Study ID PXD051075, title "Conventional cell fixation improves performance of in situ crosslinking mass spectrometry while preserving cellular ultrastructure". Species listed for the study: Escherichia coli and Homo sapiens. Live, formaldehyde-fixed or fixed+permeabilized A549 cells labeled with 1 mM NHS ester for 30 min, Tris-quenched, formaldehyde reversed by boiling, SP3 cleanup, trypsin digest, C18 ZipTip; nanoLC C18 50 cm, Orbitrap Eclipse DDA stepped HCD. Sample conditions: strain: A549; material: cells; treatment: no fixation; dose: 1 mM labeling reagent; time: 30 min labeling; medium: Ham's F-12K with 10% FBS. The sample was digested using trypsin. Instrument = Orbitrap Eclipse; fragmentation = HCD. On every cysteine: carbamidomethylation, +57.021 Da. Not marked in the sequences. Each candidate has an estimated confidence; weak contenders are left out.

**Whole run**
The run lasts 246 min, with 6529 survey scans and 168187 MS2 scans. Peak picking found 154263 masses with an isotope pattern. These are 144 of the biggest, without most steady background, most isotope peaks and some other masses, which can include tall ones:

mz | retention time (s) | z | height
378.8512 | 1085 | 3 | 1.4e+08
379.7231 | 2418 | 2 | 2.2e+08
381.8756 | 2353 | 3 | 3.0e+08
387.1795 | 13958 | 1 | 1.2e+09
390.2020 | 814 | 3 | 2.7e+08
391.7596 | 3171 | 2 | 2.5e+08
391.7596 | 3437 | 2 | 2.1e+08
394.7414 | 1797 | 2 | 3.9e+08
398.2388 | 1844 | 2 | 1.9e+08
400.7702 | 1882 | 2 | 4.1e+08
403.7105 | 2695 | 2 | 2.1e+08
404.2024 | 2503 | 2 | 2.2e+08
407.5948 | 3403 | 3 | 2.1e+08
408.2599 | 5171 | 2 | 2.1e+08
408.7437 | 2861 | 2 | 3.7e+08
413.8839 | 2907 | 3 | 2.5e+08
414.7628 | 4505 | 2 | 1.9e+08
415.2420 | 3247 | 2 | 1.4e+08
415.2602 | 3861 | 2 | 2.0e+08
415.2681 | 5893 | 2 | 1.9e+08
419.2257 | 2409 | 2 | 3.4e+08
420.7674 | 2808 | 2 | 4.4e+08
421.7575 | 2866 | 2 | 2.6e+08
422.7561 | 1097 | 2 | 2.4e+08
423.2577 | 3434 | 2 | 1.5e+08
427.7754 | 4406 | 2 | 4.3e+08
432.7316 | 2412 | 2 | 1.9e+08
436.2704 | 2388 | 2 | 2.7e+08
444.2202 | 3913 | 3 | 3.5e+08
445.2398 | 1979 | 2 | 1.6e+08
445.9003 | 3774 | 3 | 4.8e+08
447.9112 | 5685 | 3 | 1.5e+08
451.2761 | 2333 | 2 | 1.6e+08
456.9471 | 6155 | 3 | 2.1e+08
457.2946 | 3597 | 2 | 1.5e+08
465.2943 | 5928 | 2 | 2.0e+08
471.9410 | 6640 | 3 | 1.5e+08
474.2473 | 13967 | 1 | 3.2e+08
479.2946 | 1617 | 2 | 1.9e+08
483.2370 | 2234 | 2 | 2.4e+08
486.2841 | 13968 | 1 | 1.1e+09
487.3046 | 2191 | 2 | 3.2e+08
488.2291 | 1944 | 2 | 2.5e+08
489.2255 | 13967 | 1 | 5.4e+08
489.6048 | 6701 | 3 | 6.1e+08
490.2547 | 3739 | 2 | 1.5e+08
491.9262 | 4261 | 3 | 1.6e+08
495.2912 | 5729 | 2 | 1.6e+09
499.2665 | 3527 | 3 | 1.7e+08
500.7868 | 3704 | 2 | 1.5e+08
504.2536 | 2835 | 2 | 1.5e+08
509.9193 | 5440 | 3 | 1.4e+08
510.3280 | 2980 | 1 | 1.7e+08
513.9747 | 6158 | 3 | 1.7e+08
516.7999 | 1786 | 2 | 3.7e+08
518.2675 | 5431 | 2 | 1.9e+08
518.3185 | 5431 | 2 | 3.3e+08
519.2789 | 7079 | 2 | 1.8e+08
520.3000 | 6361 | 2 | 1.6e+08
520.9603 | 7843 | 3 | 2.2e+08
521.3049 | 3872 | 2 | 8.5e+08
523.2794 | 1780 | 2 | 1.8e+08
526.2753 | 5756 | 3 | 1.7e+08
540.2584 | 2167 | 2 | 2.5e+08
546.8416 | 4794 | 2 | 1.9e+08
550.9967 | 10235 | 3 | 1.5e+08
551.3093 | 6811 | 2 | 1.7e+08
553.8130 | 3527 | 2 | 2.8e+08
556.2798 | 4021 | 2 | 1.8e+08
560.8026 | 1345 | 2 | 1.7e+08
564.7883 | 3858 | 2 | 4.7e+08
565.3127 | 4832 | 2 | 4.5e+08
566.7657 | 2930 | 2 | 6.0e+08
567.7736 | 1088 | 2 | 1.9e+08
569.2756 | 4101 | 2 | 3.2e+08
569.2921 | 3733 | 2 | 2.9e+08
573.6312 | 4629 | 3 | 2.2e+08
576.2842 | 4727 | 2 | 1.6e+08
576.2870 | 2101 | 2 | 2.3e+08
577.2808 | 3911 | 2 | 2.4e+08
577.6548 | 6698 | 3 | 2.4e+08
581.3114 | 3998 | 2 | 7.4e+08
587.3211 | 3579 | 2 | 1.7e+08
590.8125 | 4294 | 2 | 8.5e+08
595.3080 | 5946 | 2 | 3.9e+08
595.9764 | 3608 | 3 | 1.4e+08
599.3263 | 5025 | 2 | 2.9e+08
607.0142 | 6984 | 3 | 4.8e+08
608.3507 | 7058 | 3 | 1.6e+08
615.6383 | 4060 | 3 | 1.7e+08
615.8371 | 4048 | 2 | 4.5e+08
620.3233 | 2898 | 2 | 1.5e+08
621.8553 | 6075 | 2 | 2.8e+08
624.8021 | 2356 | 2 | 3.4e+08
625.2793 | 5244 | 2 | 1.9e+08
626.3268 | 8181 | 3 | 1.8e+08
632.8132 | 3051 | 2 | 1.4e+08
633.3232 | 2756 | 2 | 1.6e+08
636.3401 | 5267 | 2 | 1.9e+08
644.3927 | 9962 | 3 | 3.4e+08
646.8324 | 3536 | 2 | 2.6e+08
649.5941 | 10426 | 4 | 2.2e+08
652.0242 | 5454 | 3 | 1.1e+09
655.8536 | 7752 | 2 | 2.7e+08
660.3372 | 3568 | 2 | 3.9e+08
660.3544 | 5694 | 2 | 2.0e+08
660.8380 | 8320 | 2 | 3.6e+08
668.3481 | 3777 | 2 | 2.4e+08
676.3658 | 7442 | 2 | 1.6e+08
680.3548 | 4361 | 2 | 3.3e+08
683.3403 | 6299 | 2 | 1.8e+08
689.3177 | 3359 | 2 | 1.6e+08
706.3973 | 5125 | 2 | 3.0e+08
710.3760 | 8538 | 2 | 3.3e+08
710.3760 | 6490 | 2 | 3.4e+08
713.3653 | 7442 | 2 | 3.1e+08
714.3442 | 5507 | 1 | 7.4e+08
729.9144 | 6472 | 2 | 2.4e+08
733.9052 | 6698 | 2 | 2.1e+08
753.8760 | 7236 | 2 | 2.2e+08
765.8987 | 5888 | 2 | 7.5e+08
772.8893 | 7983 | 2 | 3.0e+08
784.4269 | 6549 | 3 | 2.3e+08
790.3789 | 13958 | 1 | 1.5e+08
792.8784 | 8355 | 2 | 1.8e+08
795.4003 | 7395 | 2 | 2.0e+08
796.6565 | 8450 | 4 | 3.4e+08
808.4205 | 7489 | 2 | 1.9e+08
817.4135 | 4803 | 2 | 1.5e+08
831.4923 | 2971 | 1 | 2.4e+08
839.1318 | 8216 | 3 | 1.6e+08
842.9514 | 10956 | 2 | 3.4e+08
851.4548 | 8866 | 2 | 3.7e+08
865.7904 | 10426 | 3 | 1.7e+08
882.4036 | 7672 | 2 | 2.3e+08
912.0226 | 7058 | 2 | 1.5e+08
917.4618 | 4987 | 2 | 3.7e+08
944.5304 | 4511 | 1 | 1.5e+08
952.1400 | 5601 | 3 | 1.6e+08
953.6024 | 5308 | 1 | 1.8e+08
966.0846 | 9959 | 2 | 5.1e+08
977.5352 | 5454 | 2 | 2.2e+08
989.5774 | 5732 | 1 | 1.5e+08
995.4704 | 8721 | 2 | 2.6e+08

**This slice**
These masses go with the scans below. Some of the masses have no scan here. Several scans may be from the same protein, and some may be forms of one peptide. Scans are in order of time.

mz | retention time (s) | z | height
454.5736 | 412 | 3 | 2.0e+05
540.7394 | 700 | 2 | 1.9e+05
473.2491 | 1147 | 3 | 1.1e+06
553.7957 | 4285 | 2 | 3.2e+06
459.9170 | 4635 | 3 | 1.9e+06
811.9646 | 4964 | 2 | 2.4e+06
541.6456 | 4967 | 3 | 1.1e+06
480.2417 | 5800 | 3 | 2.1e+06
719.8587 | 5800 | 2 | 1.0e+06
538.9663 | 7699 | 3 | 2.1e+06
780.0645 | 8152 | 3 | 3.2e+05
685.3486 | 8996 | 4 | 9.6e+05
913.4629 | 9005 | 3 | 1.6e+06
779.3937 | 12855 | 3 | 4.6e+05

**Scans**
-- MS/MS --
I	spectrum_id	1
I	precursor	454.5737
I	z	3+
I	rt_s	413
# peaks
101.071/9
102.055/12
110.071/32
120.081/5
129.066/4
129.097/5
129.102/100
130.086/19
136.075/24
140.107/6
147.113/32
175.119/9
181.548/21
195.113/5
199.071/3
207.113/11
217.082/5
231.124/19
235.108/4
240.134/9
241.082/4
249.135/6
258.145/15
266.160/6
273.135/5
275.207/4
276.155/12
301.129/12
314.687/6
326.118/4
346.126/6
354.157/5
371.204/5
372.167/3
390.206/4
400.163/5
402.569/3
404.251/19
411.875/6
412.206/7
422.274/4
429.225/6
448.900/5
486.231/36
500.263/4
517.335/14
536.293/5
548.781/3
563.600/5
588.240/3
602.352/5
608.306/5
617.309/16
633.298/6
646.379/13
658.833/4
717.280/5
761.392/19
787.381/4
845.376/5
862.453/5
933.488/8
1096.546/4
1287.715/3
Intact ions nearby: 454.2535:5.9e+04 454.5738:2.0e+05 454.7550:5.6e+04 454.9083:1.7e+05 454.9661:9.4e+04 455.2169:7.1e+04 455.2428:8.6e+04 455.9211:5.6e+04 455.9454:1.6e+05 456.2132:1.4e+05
Match: KHYASEEIKEK (confident, 99%)
Assigned peaks:
immonium E: 102.055
immonium H: 110.071
y1-H2O: 129.102
y1-NH3: 130.086
immonium Y: 136.075
y1: 147.113
int(SE-H2O): 199.071
int(YA-CO): 207.113
int(SE): 217.082
int(YA): 235.108
b2-NH3: 249.135
y2-H2O: 258.145
b2: 266.160
int(HY-CO): 273.135
y2: 276.155
int(HY): 301.129
y5-H2O++: 314.687
int(SEE): 346.126
int(HYA): 372.167
y3: 404.251
y10+++: 411.875
y10+++ iso1: 412.206
b3: 429.225
precursor-NH3+++: 448.900
b4: 500.263
y4: 517.335
y9++: 548.781
b10++: 608.306
y10++: 617.309
y5: 646.379
b7: 845.376
y7: 862.453
y8: 933.488
y9: 1096.546

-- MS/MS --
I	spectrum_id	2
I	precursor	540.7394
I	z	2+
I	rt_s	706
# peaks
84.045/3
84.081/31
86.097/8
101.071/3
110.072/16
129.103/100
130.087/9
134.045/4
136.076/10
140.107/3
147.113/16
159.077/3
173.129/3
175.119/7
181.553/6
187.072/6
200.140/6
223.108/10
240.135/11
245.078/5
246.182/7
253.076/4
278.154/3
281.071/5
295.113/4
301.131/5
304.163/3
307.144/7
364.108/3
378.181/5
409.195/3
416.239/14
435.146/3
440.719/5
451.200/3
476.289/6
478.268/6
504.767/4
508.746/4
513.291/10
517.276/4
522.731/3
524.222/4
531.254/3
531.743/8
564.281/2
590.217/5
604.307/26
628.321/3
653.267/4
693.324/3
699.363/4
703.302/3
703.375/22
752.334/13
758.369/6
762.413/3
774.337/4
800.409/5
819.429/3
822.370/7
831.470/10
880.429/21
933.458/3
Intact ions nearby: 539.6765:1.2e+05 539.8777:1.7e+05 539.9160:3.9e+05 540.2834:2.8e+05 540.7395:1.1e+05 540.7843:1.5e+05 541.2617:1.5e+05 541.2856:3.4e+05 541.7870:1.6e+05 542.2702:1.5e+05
Match: [Acetyl]-MASEELACK (fairly confident, 90%)
Assigned peaks:
immonium E-H2O: 84.045
immonium K-NH3: 84.081
immonium L/I: 86.097
y1-H2O: 129.103
y1-NH3: 130.087
y1: 147.113
y2: 307.144
y3: 378.181
b5: 590.217
b6: 703.302
b7: 774.337
Probably mixed in: AKKVEDMMK (2+, m/z 540.28): b2 200.140, y2 278.154, y3 409.195, y4 524.222, y5 653.267, y6 752.334, y7 880.429, b8 933.458

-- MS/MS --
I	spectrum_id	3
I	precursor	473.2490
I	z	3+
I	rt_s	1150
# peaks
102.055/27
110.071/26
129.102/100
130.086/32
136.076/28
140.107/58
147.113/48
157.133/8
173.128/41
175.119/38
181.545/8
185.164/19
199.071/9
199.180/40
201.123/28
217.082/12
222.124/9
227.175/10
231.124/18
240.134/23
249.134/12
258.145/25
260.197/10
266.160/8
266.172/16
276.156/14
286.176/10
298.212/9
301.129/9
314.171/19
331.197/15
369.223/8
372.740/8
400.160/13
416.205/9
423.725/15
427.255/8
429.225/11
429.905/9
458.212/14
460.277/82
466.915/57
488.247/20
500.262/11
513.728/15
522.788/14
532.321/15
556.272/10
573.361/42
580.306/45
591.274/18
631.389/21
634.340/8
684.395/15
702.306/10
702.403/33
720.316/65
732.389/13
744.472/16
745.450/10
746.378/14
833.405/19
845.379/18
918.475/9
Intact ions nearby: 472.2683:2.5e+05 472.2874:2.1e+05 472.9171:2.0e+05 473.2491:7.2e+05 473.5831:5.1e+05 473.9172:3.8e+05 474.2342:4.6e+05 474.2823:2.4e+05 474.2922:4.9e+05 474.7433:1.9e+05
Compared with scan 1, this peptide measures about 56.03 Da heavier. The peaks in common include that scan's b2, b3, b4, b7, y1 and y2. Moved by the same mass: that scan's y3 to 460.277, y4 to 573.361, y5 to 702.403, y7 to 918.475.
Match: KHYASEEIK[Propionyl]EK (fairly confident, 90%)
Assigned peaks:
immonium E: 102.055
immonium H: 110.071
y1-H2O: 129.102
y1-NH3: 130.086
immonium Y: 136.076
y1: 147.113
b2-NH3: 249.134
y2-H2O: 258.145
b2: 266.160
y2: 276.156
int(EIK[Propionyl]): 427.255
b3: 429.225
y3: 460.277
b4: 500.262
y4: 573.361
y5-H2O: 684.395
y5: 702.403
b7: 845.379
y7: 918.475

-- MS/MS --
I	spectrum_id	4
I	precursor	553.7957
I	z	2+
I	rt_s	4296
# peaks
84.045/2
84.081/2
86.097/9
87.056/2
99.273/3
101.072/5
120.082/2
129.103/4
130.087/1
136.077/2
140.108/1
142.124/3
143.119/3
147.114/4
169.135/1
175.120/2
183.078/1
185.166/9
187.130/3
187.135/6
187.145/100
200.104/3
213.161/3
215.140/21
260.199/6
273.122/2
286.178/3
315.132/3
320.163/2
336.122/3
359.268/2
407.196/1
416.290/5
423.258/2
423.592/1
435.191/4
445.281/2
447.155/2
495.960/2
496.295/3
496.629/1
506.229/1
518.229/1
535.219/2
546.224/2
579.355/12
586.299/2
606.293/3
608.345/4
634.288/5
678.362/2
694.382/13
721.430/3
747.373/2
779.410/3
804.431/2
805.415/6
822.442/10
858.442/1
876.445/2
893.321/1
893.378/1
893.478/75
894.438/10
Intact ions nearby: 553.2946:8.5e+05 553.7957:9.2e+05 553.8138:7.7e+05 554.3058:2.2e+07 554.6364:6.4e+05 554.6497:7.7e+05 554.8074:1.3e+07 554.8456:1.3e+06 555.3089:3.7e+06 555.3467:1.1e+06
Match: LVDTGDK[Propionyl]FR (tentative, 40%)
Assigned peaks:
immonium L/I: 86.097
immonium F: 120.082
y1: 175.120
a2: 185.166
b2: 213.161
y5: 678.362
y6: 779.410
y7: 894.438

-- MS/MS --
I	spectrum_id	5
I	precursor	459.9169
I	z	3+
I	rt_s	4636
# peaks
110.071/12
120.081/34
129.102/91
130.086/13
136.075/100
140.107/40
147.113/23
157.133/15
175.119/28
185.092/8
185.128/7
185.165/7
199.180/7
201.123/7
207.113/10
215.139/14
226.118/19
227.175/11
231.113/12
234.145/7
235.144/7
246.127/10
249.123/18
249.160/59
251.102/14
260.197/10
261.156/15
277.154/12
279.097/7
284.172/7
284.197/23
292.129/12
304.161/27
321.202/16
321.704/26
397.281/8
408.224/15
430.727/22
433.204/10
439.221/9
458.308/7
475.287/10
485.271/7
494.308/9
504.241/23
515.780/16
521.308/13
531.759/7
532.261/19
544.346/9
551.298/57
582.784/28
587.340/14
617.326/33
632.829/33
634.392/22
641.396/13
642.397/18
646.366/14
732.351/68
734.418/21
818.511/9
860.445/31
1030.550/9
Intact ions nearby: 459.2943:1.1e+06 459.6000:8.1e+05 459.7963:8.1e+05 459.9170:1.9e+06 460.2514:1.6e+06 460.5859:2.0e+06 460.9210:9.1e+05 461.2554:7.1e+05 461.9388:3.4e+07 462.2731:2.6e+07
Match: LYAGLKDLAEER (confident, 99%)
Assigned peaks:
immonium Y: 136.075
int(LA-CO): 157.133
y1: 175.119
int(LA): 185.128
a2: 249.160
b2: 277.154
int(YAG): 292.129
y2: 304.161
y7++: 430.727
y3: 433.204
y4: 504.241
y9++: 515.780
y10++: 551.298
y5: 617.326
y11++: 632.829
y6: 732.351
y7: 860.445
y9: 1030.550

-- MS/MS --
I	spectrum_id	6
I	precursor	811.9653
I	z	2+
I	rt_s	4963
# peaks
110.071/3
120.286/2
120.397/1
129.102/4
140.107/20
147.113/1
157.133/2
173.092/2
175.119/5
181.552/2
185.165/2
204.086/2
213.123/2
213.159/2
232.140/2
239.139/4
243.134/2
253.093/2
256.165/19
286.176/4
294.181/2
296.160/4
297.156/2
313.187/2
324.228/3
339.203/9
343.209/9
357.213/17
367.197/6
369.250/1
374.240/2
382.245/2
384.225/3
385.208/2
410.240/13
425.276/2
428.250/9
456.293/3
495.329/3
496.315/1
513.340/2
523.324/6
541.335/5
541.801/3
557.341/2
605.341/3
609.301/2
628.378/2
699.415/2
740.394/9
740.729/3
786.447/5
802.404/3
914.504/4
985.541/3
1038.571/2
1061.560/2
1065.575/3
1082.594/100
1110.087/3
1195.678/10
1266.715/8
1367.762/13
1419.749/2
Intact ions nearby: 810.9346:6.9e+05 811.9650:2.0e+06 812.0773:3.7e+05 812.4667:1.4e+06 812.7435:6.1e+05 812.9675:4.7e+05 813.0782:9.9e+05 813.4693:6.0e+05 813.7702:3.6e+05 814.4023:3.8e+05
Match: AK[Propionyl]TALPAQSAATLPAR (fairly confident, 90%)
Assigned peaks:
int(TA): 173.092
y1: 175.119
b2-NH3: 239.139
b2: 256.165
int(K[Propionyl]T): 286.176
int(PAQ): 297.156
b3-H2O: 339.203
y3: 343.209
b3: 357.213
b4-H2O: 410.240
b4: 428.250
y4: 456.293
a5: 513.340
b5-H2O: 523.324
b5: 541.335
y11++: 541.801
y5: 557.341
y6: 628.378
y7: 699.415
y8: 786.447
y9: 914.504
y10: 985.541
y11-NH3: 1065.575
y11: 1082.594
y12: 1195.678
y13: 1266.715
y14: 1367.762

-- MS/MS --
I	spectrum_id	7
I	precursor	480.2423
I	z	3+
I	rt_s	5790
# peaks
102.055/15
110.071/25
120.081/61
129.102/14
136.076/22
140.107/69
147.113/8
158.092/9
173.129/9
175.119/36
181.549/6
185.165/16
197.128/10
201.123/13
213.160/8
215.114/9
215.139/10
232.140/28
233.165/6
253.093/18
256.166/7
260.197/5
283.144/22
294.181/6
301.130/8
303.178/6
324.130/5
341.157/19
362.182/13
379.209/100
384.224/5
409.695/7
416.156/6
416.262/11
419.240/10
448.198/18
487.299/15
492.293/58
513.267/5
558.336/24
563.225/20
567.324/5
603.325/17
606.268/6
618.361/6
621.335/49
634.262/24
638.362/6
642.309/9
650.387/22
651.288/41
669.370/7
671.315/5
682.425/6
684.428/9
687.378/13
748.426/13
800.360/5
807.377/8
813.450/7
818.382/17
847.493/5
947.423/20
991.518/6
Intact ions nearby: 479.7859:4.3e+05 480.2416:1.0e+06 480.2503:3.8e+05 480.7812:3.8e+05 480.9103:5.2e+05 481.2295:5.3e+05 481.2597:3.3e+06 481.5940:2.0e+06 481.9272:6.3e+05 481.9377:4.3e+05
Match: FYHDAK[Propionyl]EIFGR (fairly confident, 90%)
Assigned peaks:
immonium E: 102.055
immonium H: 110.071
immonium F: 120.081
immonium Y: 136.076
y1-NH3: 158.092
y1: 175.119
y2-NH3: 215.114
y2: 232.140
int(HD): 253.093
int(AK[Propionyl]): 256.166
a2: 283.144
int(YH): 301.130
int(HDA): 324.130
y3-NH3: 362.182
y3: 379.209
b6++: 409.695
int(YHD): 416.156
b3: 448.198
y4: 492.293
b4: 563.225
y5-H2O: 603.325
a5: 606.268
y5: 621.335
b5: 634.262
b6: 818.382
b7: 947.423
y8: 991.518

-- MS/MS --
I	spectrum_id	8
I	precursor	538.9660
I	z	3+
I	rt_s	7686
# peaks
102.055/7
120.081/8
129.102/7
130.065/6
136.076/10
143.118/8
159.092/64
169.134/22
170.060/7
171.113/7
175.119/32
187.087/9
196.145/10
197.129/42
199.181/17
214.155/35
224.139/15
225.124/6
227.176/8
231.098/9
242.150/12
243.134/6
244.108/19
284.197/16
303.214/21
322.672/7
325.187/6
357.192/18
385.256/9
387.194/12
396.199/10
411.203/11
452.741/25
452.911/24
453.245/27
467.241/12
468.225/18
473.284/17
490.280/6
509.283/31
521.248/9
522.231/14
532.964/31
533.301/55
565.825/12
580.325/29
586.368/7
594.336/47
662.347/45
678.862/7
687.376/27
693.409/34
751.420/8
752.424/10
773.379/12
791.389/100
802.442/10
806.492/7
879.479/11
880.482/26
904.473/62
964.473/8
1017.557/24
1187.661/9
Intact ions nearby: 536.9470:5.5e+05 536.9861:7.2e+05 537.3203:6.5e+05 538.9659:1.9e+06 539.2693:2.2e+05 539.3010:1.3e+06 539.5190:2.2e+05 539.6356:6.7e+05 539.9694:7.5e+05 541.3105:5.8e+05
Match: QLWGLLIEETEKR (confident, 99%)
Assigned peaks:
immonium E: 102.055
int(GL-CO): 143.118
immonium W: 159.092
int(GL): 171.113
y1: 175.119
int(LL-CO): 199.181
a2: 214.155
b2-H2O: 224.139
b2-NH3: 225.124
int(LL): 227.176
int(ET): 231.098
b2: 242.150
int(IE): 243.134
int(WG): 244.108
int(GLL): 284.197
y2: 303.214
y5-H2O++: 322.672
int(LWG): 357.192
y6-H2O++: 387.194
y6++: 396.199
b3-NH3: 411.203
y7++: 452.741
y7++ iso1: 453.245
b4-H2O: 467.241
b4-NH3: 468.225
y8++: 509.283
precursor-H2O+++: 532.964
y4: 533.301
y9++: 565.825
b5-H2O: 580.325
y10++: 594.336
y5: 662.347
y11-NH3++: 678.862
y11++: 687.376
b6-H2O: 693.409
y6-H2O: 773.379
y6: 791.389
b7-H2O: 806.492
y7: 904.473
y8: 1017.557
y10: 1187.661

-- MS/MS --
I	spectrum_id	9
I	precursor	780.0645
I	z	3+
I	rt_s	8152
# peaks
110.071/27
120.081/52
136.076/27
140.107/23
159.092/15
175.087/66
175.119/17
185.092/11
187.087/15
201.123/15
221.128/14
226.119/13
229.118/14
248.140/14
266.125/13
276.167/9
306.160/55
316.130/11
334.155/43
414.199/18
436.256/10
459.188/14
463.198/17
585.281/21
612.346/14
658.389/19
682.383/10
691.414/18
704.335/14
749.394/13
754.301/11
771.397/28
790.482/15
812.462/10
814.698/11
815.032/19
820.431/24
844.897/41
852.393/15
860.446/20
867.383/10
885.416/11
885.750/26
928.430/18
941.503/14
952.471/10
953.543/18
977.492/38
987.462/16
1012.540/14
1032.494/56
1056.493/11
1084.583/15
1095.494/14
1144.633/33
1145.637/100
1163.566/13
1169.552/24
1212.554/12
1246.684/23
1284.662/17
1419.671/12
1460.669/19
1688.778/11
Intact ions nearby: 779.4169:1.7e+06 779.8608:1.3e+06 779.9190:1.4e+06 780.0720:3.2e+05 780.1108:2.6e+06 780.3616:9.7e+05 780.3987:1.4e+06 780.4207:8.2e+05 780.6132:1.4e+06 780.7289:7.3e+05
Match: HQILEQAVEDYAETVHQLSK (fairly confident, 90%)
Assigned peaks:
immonium H: 110.071
immonium Y: 136.076
b2: 266.125
y5: 612.346
b6: 749.394
y7: 812.462
b7: 820.431
y8: 941.503
b17-H2O++: 987.462
y9: 1012.540
b10: 1163.566
y12: 1419.671
Probably mixed in: FWEVISDEHGIDPTGTYHGDSDLQLER (4+, m/z 779.86): y1 175.119, b2 334.155, b3 463.198, y5 658.389, y7 860.446, y9 1032.494, y10 1169.552, y15 1688.778

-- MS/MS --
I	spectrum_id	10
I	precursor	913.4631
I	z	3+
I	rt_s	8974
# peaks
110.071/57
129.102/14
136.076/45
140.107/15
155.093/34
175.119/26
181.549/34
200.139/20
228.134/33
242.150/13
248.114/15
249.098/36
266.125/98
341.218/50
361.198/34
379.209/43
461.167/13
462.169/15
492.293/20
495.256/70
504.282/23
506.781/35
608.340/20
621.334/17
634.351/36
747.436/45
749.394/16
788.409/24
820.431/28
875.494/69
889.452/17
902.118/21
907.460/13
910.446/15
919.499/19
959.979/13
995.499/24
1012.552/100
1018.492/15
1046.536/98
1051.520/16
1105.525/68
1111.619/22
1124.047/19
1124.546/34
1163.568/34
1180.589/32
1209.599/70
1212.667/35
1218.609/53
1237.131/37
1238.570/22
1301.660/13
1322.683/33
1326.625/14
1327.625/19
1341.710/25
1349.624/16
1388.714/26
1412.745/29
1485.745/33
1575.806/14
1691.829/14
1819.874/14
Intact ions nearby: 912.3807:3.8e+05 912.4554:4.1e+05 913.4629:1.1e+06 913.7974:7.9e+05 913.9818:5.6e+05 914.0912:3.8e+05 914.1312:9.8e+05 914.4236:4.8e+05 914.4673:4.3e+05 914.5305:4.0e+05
Compared with scan 9, the neutral mass is about 400.20 Da heavier. Shared peaks include that scan's b2, b6, b7 and b10. Moved by the same mass: that scan's y5 to 1012.552 (y8 here), y7 to 1212.667 (y10 here), y8 to 1341.710 (y11 here), y9 to 1412.745 (y12 here), y12 to 1819.874 (y15 here).
Match: HQILEQAVEDYAETVHQLSK[Propionyl]TSR (fairly confident, 85%)
Assigned peaks:
immonium H: 110.071
immonium Y: 136.076
y1: 175.119
int(QI): 242.150
b2-H2O: 248.114
b2-NH3: 249.098
b2: 266.125
b3-H2O: 361.198
b3: 379.209
b4: 492.293
y8++: 506.781
b5: 621.334
y5: 634.351
y6: 747.436
b6: 749.394
y13++: 788.409
b7: 820.431
y7: 875.494
precursor-H2O+++: 907.460
y15++: 910.446
b8: 919.499
y16++: 959.979
y17++: 995.499
y8: 1012.552
y9: 1111.619
y19++: 1124.047
y19++ iso1: 1124.546
b10: 1163.568
y20++: 1180.589
y10: 1212.667
y21++: 1237.131
b11: 1326.625
b11 iso1: 1327.625
y11: 1341.710
y12: 1412.745
y13: 1575.806
y15: 1819.874

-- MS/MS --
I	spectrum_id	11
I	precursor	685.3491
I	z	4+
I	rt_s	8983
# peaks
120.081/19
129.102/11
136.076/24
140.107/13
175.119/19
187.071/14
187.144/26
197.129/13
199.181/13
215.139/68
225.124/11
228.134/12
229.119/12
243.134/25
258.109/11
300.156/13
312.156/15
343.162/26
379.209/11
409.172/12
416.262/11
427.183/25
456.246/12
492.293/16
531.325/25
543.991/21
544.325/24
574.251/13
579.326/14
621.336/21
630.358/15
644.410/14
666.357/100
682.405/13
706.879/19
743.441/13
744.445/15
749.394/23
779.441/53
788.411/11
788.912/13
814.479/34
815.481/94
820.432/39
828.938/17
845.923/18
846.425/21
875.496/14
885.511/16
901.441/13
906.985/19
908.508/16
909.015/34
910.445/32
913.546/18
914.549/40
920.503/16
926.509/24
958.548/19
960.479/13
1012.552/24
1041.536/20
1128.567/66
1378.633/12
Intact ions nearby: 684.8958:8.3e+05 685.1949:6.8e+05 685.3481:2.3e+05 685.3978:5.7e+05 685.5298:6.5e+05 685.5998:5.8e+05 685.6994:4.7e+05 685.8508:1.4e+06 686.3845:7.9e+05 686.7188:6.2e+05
The same neutral mass as scan 10, at another charge and at about the same time. The peaks in common include that scan's b5, b6, b7, y1, y7, y8, y13++ and y15++.
Match: HQILEQAVEDYAETVHQLSK[Propionyl]TSR (leaning, 70%)
Assigned peaks:
immonium Y: 136.076
y1: 175.119
b3: 379.209
b4: 492.293
b5: 621.336
y12++: 706.879
b6: 749.394
y13++: 788.411
y13++ iso1: 788.912
b7: 820.432
y14++: 845.923
y14++ iso1: 846.425
y7: 875.496
y15-H2O++: 901.441
y15++: 910.445
y8: 1012.552

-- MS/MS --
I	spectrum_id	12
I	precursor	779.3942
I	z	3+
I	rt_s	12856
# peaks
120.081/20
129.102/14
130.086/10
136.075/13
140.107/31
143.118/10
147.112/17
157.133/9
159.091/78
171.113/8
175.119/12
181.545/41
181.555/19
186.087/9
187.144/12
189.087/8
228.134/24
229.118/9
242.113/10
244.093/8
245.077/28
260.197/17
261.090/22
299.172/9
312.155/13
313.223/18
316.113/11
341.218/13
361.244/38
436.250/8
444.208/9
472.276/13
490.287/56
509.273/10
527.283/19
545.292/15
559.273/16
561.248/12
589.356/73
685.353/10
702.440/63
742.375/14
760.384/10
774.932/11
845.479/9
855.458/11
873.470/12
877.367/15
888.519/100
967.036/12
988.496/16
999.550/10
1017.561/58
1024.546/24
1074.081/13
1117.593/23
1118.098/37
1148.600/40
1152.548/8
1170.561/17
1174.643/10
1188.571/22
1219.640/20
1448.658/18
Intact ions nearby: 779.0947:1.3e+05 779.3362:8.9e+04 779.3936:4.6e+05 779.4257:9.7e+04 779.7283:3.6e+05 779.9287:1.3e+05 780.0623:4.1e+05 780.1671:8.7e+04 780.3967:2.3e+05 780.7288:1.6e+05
Match: SKEQM[Oxidation]ELHHQNLNLQETLK (leaning, 80%)
Assigned peaks:
y1-H2O: 129.102
y1-NH3: 130.086
y1: 147.112
y2: 260.197
y3: 361.244
y4-H2O: 472.276
y4: 490.287
y7: 845.479

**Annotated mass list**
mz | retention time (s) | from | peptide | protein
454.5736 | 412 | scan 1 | KHYASEEIKEK | SPTBN1
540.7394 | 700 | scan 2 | [Acetyl]-MASEELACK | EFHD1
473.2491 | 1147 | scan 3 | KHYASEEIK[Propionyl]EK | SPTBN1
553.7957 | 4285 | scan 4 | LVDTGDK[Propionyl]FR (only a guess) | SPTBN1, if the peptide is right
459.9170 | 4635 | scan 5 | LYAGLKDLAEER | SPTBN1
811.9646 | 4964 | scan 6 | AK[Propionyl]TALPAQSAATLPAR | SPTBN1
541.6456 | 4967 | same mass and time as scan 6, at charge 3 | AK[Propionyl]TALPAQSAATLPAR | SPTBN1
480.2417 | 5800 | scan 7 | FYHDAK[Propionyl]EIFGR | SPTBN1
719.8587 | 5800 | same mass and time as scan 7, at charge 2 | FYHDAK[Propionyl]EIFGR | SPTBN1
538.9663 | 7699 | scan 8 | QLWGLLIEETEKR | SPTBN1
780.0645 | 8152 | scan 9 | HQILEQAVEDYAETVHQLSK | SPTBN1
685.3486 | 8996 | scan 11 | HQILEQAVEDYAETVHQLSK[Propionyl]TSR (uncertain) | SPTBN1, if the peptide is right
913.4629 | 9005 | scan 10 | HQILEQAVEDYAETVHQLSK[Propionyl]TSR | SPTBN1
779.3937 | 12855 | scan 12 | SKEQM[Oxidation]ELHHQNLNLQETLK (uncertain) | -

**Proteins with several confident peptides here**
- Scans 1, 3, 5, 6, 7, 8, 9 and 10: 7 peptides of Spectrin beta chain, non-erythrocytic 1 (SPTBN1, Q01082). These scans cover residues 1572-1584, 1634-1656, 1679-1690, 1810-1820, 1981-1991 and 2176-2191 of its 2364 residues. Scans 4 and 11 may belong here too.